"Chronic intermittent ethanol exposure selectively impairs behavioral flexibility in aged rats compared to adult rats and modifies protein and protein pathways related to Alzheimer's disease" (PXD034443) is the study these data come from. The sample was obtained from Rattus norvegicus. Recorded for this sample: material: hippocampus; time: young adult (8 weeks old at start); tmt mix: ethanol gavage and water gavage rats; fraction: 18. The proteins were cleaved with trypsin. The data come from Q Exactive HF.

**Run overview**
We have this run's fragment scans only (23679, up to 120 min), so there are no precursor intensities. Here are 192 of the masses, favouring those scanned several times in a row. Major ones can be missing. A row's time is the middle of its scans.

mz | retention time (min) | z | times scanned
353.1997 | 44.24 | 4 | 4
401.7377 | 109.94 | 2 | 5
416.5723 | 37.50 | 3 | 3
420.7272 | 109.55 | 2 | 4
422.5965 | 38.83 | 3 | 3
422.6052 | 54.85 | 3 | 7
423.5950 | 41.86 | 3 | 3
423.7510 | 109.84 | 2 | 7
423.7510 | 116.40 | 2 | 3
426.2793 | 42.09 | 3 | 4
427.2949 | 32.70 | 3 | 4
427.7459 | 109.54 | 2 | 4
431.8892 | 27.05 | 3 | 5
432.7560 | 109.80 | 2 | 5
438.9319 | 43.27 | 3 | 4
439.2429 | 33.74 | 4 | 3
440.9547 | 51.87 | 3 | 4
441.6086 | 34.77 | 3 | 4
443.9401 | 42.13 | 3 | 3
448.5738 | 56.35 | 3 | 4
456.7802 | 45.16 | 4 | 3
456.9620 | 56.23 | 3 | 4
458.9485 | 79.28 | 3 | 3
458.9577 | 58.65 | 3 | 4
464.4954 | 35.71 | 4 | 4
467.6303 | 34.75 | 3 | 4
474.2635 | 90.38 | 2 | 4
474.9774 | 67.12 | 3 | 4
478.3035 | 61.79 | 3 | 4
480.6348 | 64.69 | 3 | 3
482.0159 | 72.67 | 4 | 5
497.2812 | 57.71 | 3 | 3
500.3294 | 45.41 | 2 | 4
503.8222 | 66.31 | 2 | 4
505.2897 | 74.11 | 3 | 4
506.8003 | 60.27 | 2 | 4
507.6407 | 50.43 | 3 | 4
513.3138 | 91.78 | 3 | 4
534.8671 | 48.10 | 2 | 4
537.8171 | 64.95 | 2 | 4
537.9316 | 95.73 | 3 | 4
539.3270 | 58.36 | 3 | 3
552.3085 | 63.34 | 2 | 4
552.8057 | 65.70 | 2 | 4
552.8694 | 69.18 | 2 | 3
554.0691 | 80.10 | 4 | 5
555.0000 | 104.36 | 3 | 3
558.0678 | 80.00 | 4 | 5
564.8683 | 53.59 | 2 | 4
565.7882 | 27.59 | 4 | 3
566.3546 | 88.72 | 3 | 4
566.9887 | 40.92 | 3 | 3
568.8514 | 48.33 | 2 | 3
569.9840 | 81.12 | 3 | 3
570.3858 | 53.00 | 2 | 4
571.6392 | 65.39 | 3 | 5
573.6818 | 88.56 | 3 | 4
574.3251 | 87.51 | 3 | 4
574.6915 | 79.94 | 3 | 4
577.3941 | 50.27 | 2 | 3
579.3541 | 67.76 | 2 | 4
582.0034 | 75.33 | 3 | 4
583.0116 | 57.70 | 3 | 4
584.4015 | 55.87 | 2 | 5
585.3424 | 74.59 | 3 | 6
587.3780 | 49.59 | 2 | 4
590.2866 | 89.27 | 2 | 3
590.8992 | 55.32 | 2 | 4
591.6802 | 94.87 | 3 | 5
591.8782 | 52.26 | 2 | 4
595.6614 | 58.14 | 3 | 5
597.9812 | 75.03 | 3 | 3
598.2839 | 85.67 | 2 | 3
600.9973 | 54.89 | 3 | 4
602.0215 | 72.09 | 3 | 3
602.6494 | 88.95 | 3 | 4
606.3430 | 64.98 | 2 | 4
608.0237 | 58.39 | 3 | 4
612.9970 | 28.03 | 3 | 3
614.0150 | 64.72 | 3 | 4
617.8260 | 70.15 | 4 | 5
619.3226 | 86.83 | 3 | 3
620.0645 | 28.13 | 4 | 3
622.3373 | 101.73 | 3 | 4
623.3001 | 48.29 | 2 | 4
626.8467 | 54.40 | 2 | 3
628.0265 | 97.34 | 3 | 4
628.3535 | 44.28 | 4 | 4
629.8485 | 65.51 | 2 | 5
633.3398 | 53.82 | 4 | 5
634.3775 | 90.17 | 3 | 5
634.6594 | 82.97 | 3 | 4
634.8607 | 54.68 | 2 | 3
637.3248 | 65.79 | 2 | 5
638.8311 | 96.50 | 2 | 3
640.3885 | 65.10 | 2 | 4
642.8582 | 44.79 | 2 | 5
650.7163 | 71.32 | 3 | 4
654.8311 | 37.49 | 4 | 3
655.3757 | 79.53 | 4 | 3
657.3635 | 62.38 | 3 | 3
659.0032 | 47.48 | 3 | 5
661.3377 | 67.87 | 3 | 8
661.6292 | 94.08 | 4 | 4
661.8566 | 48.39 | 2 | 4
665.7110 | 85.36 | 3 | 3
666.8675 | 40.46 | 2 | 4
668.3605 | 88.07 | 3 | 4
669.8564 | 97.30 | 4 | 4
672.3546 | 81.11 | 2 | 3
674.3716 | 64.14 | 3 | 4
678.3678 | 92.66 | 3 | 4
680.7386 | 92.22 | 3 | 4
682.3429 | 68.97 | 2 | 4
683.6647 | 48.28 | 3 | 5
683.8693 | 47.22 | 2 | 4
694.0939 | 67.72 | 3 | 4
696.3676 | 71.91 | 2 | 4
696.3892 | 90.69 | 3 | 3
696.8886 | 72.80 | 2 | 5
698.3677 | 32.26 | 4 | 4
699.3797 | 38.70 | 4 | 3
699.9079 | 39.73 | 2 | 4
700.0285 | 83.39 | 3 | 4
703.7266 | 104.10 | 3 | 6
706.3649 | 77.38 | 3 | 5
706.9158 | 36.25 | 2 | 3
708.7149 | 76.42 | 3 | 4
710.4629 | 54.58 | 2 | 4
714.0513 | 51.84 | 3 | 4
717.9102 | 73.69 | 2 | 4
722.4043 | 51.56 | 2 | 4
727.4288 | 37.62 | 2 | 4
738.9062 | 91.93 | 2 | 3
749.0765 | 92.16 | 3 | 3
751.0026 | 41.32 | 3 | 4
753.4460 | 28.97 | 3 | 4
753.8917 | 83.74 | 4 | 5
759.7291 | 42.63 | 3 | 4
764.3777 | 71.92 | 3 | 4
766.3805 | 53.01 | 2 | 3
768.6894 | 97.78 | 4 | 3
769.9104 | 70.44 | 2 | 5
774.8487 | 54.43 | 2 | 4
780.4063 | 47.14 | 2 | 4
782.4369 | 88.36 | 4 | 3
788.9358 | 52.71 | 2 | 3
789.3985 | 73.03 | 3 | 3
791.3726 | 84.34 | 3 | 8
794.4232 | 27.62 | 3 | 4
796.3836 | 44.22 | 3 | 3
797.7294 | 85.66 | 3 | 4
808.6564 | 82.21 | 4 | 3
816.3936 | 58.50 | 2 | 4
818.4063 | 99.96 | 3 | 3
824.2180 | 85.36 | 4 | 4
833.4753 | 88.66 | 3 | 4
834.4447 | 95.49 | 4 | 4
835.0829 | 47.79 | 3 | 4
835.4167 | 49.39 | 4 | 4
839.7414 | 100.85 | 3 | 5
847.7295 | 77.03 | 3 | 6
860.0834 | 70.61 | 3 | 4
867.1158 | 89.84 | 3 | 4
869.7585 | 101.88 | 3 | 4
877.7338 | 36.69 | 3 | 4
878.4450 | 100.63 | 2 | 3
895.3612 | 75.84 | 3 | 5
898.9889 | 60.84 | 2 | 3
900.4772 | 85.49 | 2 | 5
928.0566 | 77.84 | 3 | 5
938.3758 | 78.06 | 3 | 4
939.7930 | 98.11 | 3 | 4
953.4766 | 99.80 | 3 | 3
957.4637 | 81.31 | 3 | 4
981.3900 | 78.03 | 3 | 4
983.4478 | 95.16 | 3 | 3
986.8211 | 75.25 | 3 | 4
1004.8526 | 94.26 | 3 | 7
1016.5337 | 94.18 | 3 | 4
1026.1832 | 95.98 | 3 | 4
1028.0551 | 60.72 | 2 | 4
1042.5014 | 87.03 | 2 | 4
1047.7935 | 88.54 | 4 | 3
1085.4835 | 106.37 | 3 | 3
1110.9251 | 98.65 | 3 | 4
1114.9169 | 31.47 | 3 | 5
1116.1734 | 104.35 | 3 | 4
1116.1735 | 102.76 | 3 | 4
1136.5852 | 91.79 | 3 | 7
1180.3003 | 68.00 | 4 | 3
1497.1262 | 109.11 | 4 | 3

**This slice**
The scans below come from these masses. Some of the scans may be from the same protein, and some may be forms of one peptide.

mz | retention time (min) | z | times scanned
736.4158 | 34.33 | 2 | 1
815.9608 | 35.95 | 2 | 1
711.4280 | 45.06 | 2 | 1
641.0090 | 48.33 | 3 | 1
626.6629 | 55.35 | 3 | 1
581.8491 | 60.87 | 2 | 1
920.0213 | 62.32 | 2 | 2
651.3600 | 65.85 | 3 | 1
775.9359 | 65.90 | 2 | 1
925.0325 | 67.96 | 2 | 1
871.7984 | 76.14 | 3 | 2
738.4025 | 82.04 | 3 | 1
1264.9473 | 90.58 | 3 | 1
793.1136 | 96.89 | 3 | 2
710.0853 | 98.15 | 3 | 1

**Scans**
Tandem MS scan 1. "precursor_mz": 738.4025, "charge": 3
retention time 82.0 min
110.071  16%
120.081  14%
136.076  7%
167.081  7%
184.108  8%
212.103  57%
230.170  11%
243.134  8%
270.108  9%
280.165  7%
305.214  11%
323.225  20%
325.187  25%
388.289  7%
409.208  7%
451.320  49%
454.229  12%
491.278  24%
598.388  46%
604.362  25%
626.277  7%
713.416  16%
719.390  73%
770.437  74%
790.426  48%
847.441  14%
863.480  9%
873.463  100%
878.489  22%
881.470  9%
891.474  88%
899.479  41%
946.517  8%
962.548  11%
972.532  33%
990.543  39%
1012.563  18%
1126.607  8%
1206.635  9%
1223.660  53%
Assigned peaks:
451.32	y1 +K[+304.2071]
598.39	y2 +F
713.42	y3 +D
770.44	y4 +G
899.48	y5 +E
1012.56	y6 +L
1126.61	y7 +N
1223.66	y8 +P
491.28	b2 +[+304.2071]-GE
604.36	b3 +L
719.39	b4 +D
790.43	b5 +A
891.47	b6 +T
990.54	b7 +V
881.47	y5-H2O
1206.64	y8-NH3
873.46	b6-H2O
972.53	b7-H2O
863.48	a6
962.55	a7
184.11	internal PN-CO
212.10	internal PN
243.13	internal EL
325.19	internal PNL
454.23	internal PNLE
626.28	internal PNLEGD
120.08	Imm-F
305.21	whole tag
Interpretation: [+304.2071]-GELDATVPNLEGDFK[+304.2071] 99%

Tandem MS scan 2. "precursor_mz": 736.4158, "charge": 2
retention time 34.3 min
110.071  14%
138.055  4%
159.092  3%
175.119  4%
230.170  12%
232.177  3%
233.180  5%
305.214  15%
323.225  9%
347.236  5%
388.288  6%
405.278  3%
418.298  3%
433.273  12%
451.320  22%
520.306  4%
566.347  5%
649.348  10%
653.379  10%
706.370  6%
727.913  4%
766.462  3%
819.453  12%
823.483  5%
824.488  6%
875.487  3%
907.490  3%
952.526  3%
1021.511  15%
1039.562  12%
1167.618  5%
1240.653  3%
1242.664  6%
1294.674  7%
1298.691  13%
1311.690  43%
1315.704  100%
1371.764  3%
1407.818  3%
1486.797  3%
Assigned peaks:
451.32	y1 +K[+304.2071]
566.35	y2 +D
653.38	y3 +S
766.46	y4 +L
823.48	y5 +G
952.53	y6 +E
1039.56	y7 +S
433.27	b1 +[+304.2071]-Q
520.31	b2 +S
649.35	b3 +E
706.37	b4 +G
819.45	b5 +L
1021.51	b7 +SD
405.28	a1
305.21	whole tag
Interpretation: [+304.2071]-QSEGLSDK[+304.2071] 99%

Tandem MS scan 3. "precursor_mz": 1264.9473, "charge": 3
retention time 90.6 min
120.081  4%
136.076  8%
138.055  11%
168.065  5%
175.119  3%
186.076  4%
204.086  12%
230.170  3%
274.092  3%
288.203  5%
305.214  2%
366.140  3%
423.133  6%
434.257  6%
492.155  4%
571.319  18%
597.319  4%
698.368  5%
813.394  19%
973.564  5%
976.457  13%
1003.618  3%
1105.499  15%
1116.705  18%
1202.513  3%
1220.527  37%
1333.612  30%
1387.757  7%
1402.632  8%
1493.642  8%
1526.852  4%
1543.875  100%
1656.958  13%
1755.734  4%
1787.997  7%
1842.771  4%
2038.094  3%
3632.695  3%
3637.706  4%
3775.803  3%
Assigned peaks:
175.12	y1 +R
288.20	y2 +L
571.32	y5 +PGE
1003.62	y6 +K[+304.2071]
1116.71	y7 +L
1543.88	y11
1656.96	y12 +I
1788.00	y13 +M
2038.09	y15 +SY
434.26	b1 +[+304.2071]-E
597.32	b2 +Y
698.37	b3 +T
813.39	b4 +D
976.46	b5 +Y
1105.50	b6 +E
1220.53	b7 +D
1333.61	b8 +L
1493.64	b9 +C[+57.0215]
1755.73	b11 +FD
1842.77	b12 +S
1526.85	y11-NH3
1202.51	b7-H2O
423.13	internal C[+57.0215]FD
973.56	internal PTNDLK[+304.2071]
120.08	Imm-F
136.08	Imm-Y
305.21	whole tag
Interpretation: [+304.2071]-EYTDYEDLC[+57.0215]FDSYMIPTNDLK[+304.2071]PGELR 99%

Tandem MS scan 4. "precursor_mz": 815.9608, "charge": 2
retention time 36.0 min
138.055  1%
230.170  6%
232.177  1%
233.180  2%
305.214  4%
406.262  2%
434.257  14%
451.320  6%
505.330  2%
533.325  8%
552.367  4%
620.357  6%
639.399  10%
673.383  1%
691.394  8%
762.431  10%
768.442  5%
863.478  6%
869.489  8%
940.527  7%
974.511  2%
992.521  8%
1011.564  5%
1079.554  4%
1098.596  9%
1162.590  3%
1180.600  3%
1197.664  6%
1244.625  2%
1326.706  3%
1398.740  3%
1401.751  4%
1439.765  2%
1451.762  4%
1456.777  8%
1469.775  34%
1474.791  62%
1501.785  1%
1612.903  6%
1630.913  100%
Assigned peaks:
451.32	y1 +K[+304.2071]
552.37	y2 +T
639.40	y3 +S
768.44	y4 +E
869.49	y5 +T
940.53	y6 +A
1011.56	y7 +A
1098.60	y8 +S
1197.66	y9 +V
434.26	b1 +[+304.2071]-E
533.33	b2 +V
620.36	b3 +S
691.39	b4 +A
762.43	b5 +A
863.48	b6 +T
992.52	b7 +E
1079.55	b8 +S
1180.60	b9 +T
673.38	b4-H2O
974.51	b7-H2O
1162.59	b9-H2O
406.26	a1
505.33	a2
1630.91	precursor
305.21	whole tag
Interpretation: [+304.2071]-EVSAATESTK[+304.2071] 99%

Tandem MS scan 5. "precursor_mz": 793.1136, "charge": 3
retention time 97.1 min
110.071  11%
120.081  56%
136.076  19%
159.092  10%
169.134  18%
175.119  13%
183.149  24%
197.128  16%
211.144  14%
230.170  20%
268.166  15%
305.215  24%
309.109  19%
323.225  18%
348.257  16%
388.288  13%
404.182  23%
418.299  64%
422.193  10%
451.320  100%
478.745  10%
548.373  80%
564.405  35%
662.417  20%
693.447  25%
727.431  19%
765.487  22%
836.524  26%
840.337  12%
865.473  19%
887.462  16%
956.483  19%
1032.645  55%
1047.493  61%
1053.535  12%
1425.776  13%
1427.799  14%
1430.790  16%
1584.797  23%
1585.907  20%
Assigned peaks:
451.32	y1 +K[+304.2071]
548.37	y2 +P
662.42	y3 +N
418.30	b1 +[+304.2071]-L
727.43	b4 +PPD
887.46	b5 +C[+57.0215]
1047.49	b6 +C[+57.0215]
183.15	internal PL-CO
211.14	internal PL
120.08	Imm-F
305.22	whole tag
Interpretation: [+304.2071]-LPPDC[+57.0215]C[+57.0215]PLLVFVNPK[+304.2071] 99%

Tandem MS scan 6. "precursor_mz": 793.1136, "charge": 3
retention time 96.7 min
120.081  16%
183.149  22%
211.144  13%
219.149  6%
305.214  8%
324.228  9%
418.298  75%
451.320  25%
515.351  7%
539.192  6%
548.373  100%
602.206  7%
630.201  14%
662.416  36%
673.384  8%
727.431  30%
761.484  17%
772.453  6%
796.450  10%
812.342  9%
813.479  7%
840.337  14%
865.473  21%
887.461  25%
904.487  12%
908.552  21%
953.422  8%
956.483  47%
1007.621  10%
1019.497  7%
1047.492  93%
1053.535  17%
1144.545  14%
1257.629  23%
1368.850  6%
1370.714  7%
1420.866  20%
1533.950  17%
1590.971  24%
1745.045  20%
Same precursor as scan 5 and at about the same time. The peaks in common include that scan's b1, b4, b5, b6, y1, y2 and y3.
Assigned peaks:
451.32	y1 +K[+304.2071]
548.37	y2 +P
662.42	y3 +N
761.48	y4 +V
908.55	y5 +F
1007.62	y6 +V
418.30	b1 +[+304.2071]-L
515.35	b2 +P
727.43	b4 +PD
887.46	b5 +C[+57.0215]
1047.49	b6 +C[+57.0215]
1144.55	b7 +P
1257.63	b8 +L
1370.71	b9 +L
1019.50	a6
183.15	internal PL-CO
211.14	internal PL
324.23	internal PLL
630.20	internal PPDC[+57.0215]C[+57.0215]
120.08	Imm-F
305.21	whole tag
Interpretation: [+304.2071]-LPPDC[+57.0215]C[+57.0215]PLLVFVNPK[+304.2071] 99%

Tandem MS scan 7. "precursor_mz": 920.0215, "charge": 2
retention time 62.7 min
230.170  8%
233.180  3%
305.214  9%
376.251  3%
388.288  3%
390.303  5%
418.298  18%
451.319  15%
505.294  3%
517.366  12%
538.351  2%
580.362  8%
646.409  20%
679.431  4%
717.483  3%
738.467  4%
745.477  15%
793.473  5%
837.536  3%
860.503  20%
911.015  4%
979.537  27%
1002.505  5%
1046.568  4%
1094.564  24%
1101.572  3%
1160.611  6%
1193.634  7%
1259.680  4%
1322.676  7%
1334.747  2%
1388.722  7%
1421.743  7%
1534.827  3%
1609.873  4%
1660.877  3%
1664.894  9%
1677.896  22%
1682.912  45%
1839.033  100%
Assigned peaks:
451.32	y1 +K[+304.2071]
538.35	y2 +S
738.47	y4 +SL
837.54	y5 +V
1334.75	y10
376.25	b1 +[+304.2071]-A
505.29	b2 +E
1002.51	b7
1101.57	b8 +V
1388.72	b11 +SLS
911.02	precursor-H2O^2
1839.03	precursor
305.21	whole tag
Interpretation: [+304.2071]-AEGPEVDVSLSK[+304.2071] 90%

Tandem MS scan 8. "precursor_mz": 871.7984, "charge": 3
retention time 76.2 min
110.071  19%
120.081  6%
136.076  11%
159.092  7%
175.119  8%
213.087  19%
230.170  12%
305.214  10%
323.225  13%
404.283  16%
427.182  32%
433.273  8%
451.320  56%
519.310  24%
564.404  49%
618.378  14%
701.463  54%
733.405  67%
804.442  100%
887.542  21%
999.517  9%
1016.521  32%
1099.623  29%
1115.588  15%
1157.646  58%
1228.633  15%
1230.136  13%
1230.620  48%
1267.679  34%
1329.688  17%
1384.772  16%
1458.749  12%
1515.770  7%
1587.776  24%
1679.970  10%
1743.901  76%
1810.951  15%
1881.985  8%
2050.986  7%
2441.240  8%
Assigned peaks:
451.32	y1 +K[+304.2071]
564.40	y2 +L
701.46	y3 +H
887.54	y4 +W
1099.62	y6 +PD
404.28	b1 +[+304.2071]-V
519.31	b2 +D
618.38	b3 +V
733.41	b4 +D
804.44	b5 +A
1016.52	b7 +PD
1115.59	b8 +V
1230.62	b9 +D
1329.69	b10 +V
1267.68	y8-NH3
213.09	internal PD
427.18	internal PDVD
110.07	Imm-H
159.09	Imm-W
305.21	whole tag
Interpretation: [+304.2071]-VDVDAPDVDVQGPDWHLK[+304.2071] 99%

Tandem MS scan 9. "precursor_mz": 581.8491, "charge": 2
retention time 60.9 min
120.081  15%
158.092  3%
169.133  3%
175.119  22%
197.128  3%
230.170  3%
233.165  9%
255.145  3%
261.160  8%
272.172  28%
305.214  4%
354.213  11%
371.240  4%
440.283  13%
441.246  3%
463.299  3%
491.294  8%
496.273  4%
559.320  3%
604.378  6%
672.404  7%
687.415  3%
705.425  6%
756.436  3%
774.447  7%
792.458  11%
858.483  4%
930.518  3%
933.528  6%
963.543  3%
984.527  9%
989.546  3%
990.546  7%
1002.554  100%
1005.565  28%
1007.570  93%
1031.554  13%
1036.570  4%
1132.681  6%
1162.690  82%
Assigned peaks:
175.12	y1 +R
371.24	y3 +PV
559.32	y5 +TS
672.40	y6 +L
491.29	b1 +[+304.2071]-W
604.38	b2 +L
705.43	b3 +T
792.46	b4 +S
158.09	y1-NH3
354.21	y3-NH3
441.25	y4-NH3
687.42	b3-H2O
774.45	b4-H2O
463.30	a1
1162.69	precursor
305.21	whole tag
Interpretation: [+304.2071]-WLTSPVR 98%

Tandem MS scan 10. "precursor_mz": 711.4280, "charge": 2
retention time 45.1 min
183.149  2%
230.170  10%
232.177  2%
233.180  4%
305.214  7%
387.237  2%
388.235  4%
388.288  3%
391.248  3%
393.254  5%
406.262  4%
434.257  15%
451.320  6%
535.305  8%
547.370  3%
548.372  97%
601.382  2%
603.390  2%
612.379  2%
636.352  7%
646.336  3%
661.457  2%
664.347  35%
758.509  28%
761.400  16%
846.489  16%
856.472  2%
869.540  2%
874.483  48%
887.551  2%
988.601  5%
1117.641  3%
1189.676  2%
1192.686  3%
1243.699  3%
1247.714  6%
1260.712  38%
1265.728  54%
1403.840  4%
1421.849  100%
Assigned peaks:
451.32	y1 +K[+304.2071]
548.37	y2 +P
661.46	y3 +I
758.51	y4 +P
887.55	y5 +E
988.60	y6 +T
434.26	b1 +[+304.2071]-E
535.31	b2 +T
664.35	b3 +E
761.40	b4 +P
874.48	b5 +I
869.54	y5-H2O
646.34	b3-H2O
856.47	b5-H2O
406.26	a1
636.35	a3
846.49	a5
1421.85	precursor
305.21	whole tag
Interpretation: [+304.2071]-ETEPIPK[+304.2071] 99%

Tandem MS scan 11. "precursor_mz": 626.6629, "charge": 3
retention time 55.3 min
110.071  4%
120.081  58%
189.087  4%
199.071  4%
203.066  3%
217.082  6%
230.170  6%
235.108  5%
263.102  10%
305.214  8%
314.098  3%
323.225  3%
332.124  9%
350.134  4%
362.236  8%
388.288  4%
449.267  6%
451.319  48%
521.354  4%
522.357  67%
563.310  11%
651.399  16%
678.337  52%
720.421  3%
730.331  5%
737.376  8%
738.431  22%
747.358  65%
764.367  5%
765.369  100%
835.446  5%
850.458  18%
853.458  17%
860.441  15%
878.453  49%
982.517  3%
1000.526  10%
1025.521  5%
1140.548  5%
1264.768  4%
Assigned peaks:
451.32	y1 +K[+304.2071]
522.36	y2 +A
651.40	y3 +E
738.43	y4 +S
853.46	y5 +D
1000.53	y6 +F
362.24	b1 +[+304.2071]-G
449.27	b2 +S
563.31	b3 +N
678.34	b4 +D
765.37	b5 +S
878.45	b6 +I
1025.52	b7 +F
1140.55	b8 +D
720.42	y4-H2O
835.45	y5-H2O
982.52	y6-H2O
747.36	b5-H2O
860.44	b6-H2O
737.38	a5
850.46	a6
189.09	internal SE-CO
199.07	internal SE-H2O
203.07	internal DS
217.08	internal SE
235.11	internal FD-CO
263.10	internal FD
332.12	internal FDS-H2O
350.13	internal FDS
120.08	Imm-F
305.21	whole tag
Interpretation: [+304.2071]-GSNDSIFDSEAK[+304.2071] 99%

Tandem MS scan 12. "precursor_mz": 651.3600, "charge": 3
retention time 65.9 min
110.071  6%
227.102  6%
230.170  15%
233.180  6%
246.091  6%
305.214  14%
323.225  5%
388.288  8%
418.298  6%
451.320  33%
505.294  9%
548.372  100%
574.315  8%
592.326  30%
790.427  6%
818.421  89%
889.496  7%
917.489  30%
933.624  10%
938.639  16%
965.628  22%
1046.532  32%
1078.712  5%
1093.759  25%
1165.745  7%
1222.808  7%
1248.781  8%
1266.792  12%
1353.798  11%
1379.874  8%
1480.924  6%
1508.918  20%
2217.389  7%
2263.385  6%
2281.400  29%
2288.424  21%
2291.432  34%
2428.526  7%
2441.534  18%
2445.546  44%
Assigned peaks:
451.32	y1 +K[+304.2071]
548.37	y2 +P
505.29	b2 +[+304.2071]-AE
592.33	b3 +S
818.42	b5 +PE
917.49	b6 +V
1046.53	b7 +E
574.32	b3-H2O
790.43	a5
889.50	a6
227.10	internal PE
246.09	internal MN
305.21	whole tag
Interpretation: [+304.2071]-AESPEVEMNLPK[+304.2071] 99%

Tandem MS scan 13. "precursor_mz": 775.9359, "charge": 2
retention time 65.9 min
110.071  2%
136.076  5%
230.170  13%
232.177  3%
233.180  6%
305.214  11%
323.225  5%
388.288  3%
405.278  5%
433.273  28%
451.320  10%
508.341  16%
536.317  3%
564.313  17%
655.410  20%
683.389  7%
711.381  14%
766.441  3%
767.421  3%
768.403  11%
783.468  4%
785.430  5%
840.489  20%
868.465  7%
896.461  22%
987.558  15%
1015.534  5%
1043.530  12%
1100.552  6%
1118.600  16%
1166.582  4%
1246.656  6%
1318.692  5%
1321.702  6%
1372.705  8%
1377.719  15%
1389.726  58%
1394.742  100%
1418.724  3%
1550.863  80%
Assigned peaks:
451.32	y1 +K[+304.2071]
508.34	y2 +G
655.41	y3 +F
783.47	y4 +Q
840.49	y5 +G
987.56	y6 +F
1118.60	y7 +M
433.27	b1 +[+304.2071]-Q
564.31	b2 +M
711.38	b3 +F
768.40	b4 +G
896.46	b5 +Q
1043.53	b6 +F
1100.55	b7 +G
766.44	y4-NH3
405.28	a1
536.32	a2
683.39	a3
868.47	a5
1015.53	a6
767.42	precursor-NH3^2
1550.86	precursor
305.21	whole tag
Interpretation: [+304.2071]-QMFGQFGK[+304.2071] 99%

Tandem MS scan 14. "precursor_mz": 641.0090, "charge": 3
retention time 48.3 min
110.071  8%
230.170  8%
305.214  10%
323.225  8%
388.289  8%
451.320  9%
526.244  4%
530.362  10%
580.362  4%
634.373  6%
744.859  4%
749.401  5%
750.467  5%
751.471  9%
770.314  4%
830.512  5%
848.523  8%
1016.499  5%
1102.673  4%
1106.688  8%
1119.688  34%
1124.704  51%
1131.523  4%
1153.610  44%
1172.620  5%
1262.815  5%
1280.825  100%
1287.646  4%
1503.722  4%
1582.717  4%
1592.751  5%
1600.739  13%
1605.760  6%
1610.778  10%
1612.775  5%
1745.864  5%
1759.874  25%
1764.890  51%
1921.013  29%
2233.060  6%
Assigned peaks: none made
Interpretation: unknown

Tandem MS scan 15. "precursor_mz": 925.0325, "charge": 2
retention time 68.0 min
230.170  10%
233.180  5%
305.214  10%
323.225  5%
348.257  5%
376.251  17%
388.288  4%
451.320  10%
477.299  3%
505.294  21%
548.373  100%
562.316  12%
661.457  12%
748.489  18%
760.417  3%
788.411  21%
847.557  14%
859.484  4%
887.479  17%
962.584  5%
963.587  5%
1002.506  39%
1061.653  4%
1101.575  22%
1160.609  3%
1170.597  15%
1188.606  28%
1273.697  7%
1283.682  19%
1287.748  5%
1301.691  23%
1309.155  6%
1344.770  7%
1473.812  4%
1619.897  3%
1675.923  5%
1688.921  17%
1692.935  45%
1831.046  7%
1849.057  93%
Assigned peaks:
451.32	y1 +K[+304.2071]
548.37	y2 +P
661.46	y3 +L
748.49	y4 +S
847.56	y5 +V
962.58	y6 +D
1061.65	y7 +V
1287.75	y9 +PE
1344.77	y10 +G
1473.81	y11 +E
376.25	b1 +[+304.2071]-A
505.29	b2 +E
562.32	b3 +G
788.41	b5 +PE
887.48	b6 +V
1002.51	b7 +D
1101.58	b8 +V
1188.61	b9 +S
1301.69	b10 +L
1170.60	b9-H2O
1283.68	b10-H2O
348.26	a1
477.30	a2
760.42	a5
859.48	a6
1160.61	a9
1273.70	a10
1849.06	precursor
305.21	whole tag
963.59	y6 isotope
Interpretation: [+304.2071]-AEGPEVDVSLPK[+304.2071] 99%

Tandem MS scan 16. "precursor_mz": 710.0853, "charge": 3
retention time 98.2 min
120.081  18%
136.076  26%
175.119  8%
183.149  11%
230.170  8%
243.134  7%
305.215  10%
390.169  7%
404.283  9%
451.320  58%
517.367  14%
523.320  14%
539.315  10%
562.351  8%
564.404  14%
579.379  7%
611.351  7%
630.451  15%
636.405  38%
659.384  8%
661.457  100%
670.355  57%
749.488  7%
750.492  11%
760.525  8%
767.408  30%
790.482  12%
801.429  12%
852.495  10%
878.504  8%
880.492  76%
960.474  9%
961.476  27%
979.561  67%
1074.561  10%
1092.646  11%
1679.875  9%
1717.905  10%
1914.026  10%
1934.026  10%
Assigned peaks:
451.32	y1 +K[+304.2071]
564.40	y2 +L
661.46	y3 +P
760.53	y4 +V
539.32	b2 +[+304.2071]-SF
670.36	b3 +M
767.41	b4 +P
880.49	b5 +I
979.56	b6 +V
1092.65	b7 +L
852.50	a5
243.13	internal LE
390.17	internal LEM[+15.9949]
120.08	Imm-F
305.22	whole tag
Interpretation: [+304.2071]-SFMPIVLEM[+15.9949]VPLK[+304.2071] 99%

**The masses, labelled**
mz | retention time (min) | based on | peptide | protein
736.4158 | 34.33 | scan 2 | [+304.2071]-QSEGLSDK[+304.2071] | Erlin2
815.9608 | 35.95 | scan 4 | [+304.2071]-EVSAATESTK[+304.2071] | Dgkq
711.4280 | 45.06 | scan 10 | [+304.2071]-ETEPIPK[+304.2071] | Trio
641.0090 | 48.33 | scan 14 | not assigned | -
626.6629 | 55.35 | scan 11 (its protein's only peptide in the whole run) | [+304.2071]-GSNDSIFDSEAK[+304.2071] | Pitpnc1 (rests on one peptide)
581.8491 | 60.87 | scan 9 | [+304.2071]-WLTSPVR | Trio (or a close relative)
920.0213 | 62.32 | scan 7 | [+304.2071]-AEGPEVDVSLSK[+304.2071] | Ahnak
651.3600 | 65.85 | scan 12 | [+304.2071]-AESPEVEMNLPK[+304.2071] | Ahnak
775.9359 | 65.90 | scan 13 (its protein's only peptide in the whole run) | [+304.2071]-QMFGQFGK[+304.2071] | Rbfox3 (rests on one peptide)
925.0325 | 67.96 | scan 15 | [+304.2071]-AEGPEVDVSLPK[+304.2071] | Ahnak
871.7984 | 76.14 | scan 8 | [+304.2071]-VDVDAPDVDVQGPDWHLK[+304.2071] | Ahnak
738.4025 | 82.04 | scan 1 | [+304.2071]-GELDATVPNLEGDFK[+304.2071] | Ahnak
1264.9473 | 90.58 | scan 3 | [+304.2071]-EYTDYEDLC[+57.0215]FDSYMIPTNDLK[+304.2071]PGELR | Mt-co2
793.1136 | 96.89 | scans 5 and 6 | [+304.2071]-LPPDC[+57.0215]C[+57.0215]PLLVFVNPK[+304.2071] | Dgkq
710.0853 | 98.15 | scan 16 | [+304.2071]-SFMPIVLEM[+15.9949]VPLK[+304.2071] | Mt-co2

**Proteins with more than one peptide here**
- Scans 1, 7, 8, 12 and 15: 5 peptides of AHNAK nucleoprotein (Ahnak, A0ABK0LFP9). These scans cover residues 922-933, 1259-1276, 1292-1303, 1420-1431 and 2866-2880 of its 5678 residues.
- Scans 3 and 16: 2 peptides of Cytochrome c oxidase subunit 2 (Mt-co2, P00406). These scans cover residues 109-134 and 205-217 of its 227 residues.
- Scans 4, 5 and 6: 2 peptides of Diacylglycerol kinase theta (Dgkq, D3ZEY4). These scans cover residues 284-293 and 577-591 of its 937 residues.
- Scans 9 and 10: 2 peptides of Triple functional domain protein (Trio, F1M0Z1). These scans cover residues 1776-1782 and 2409-2415 of its 3100 residues. 1 of the peptides could also come from a close relative.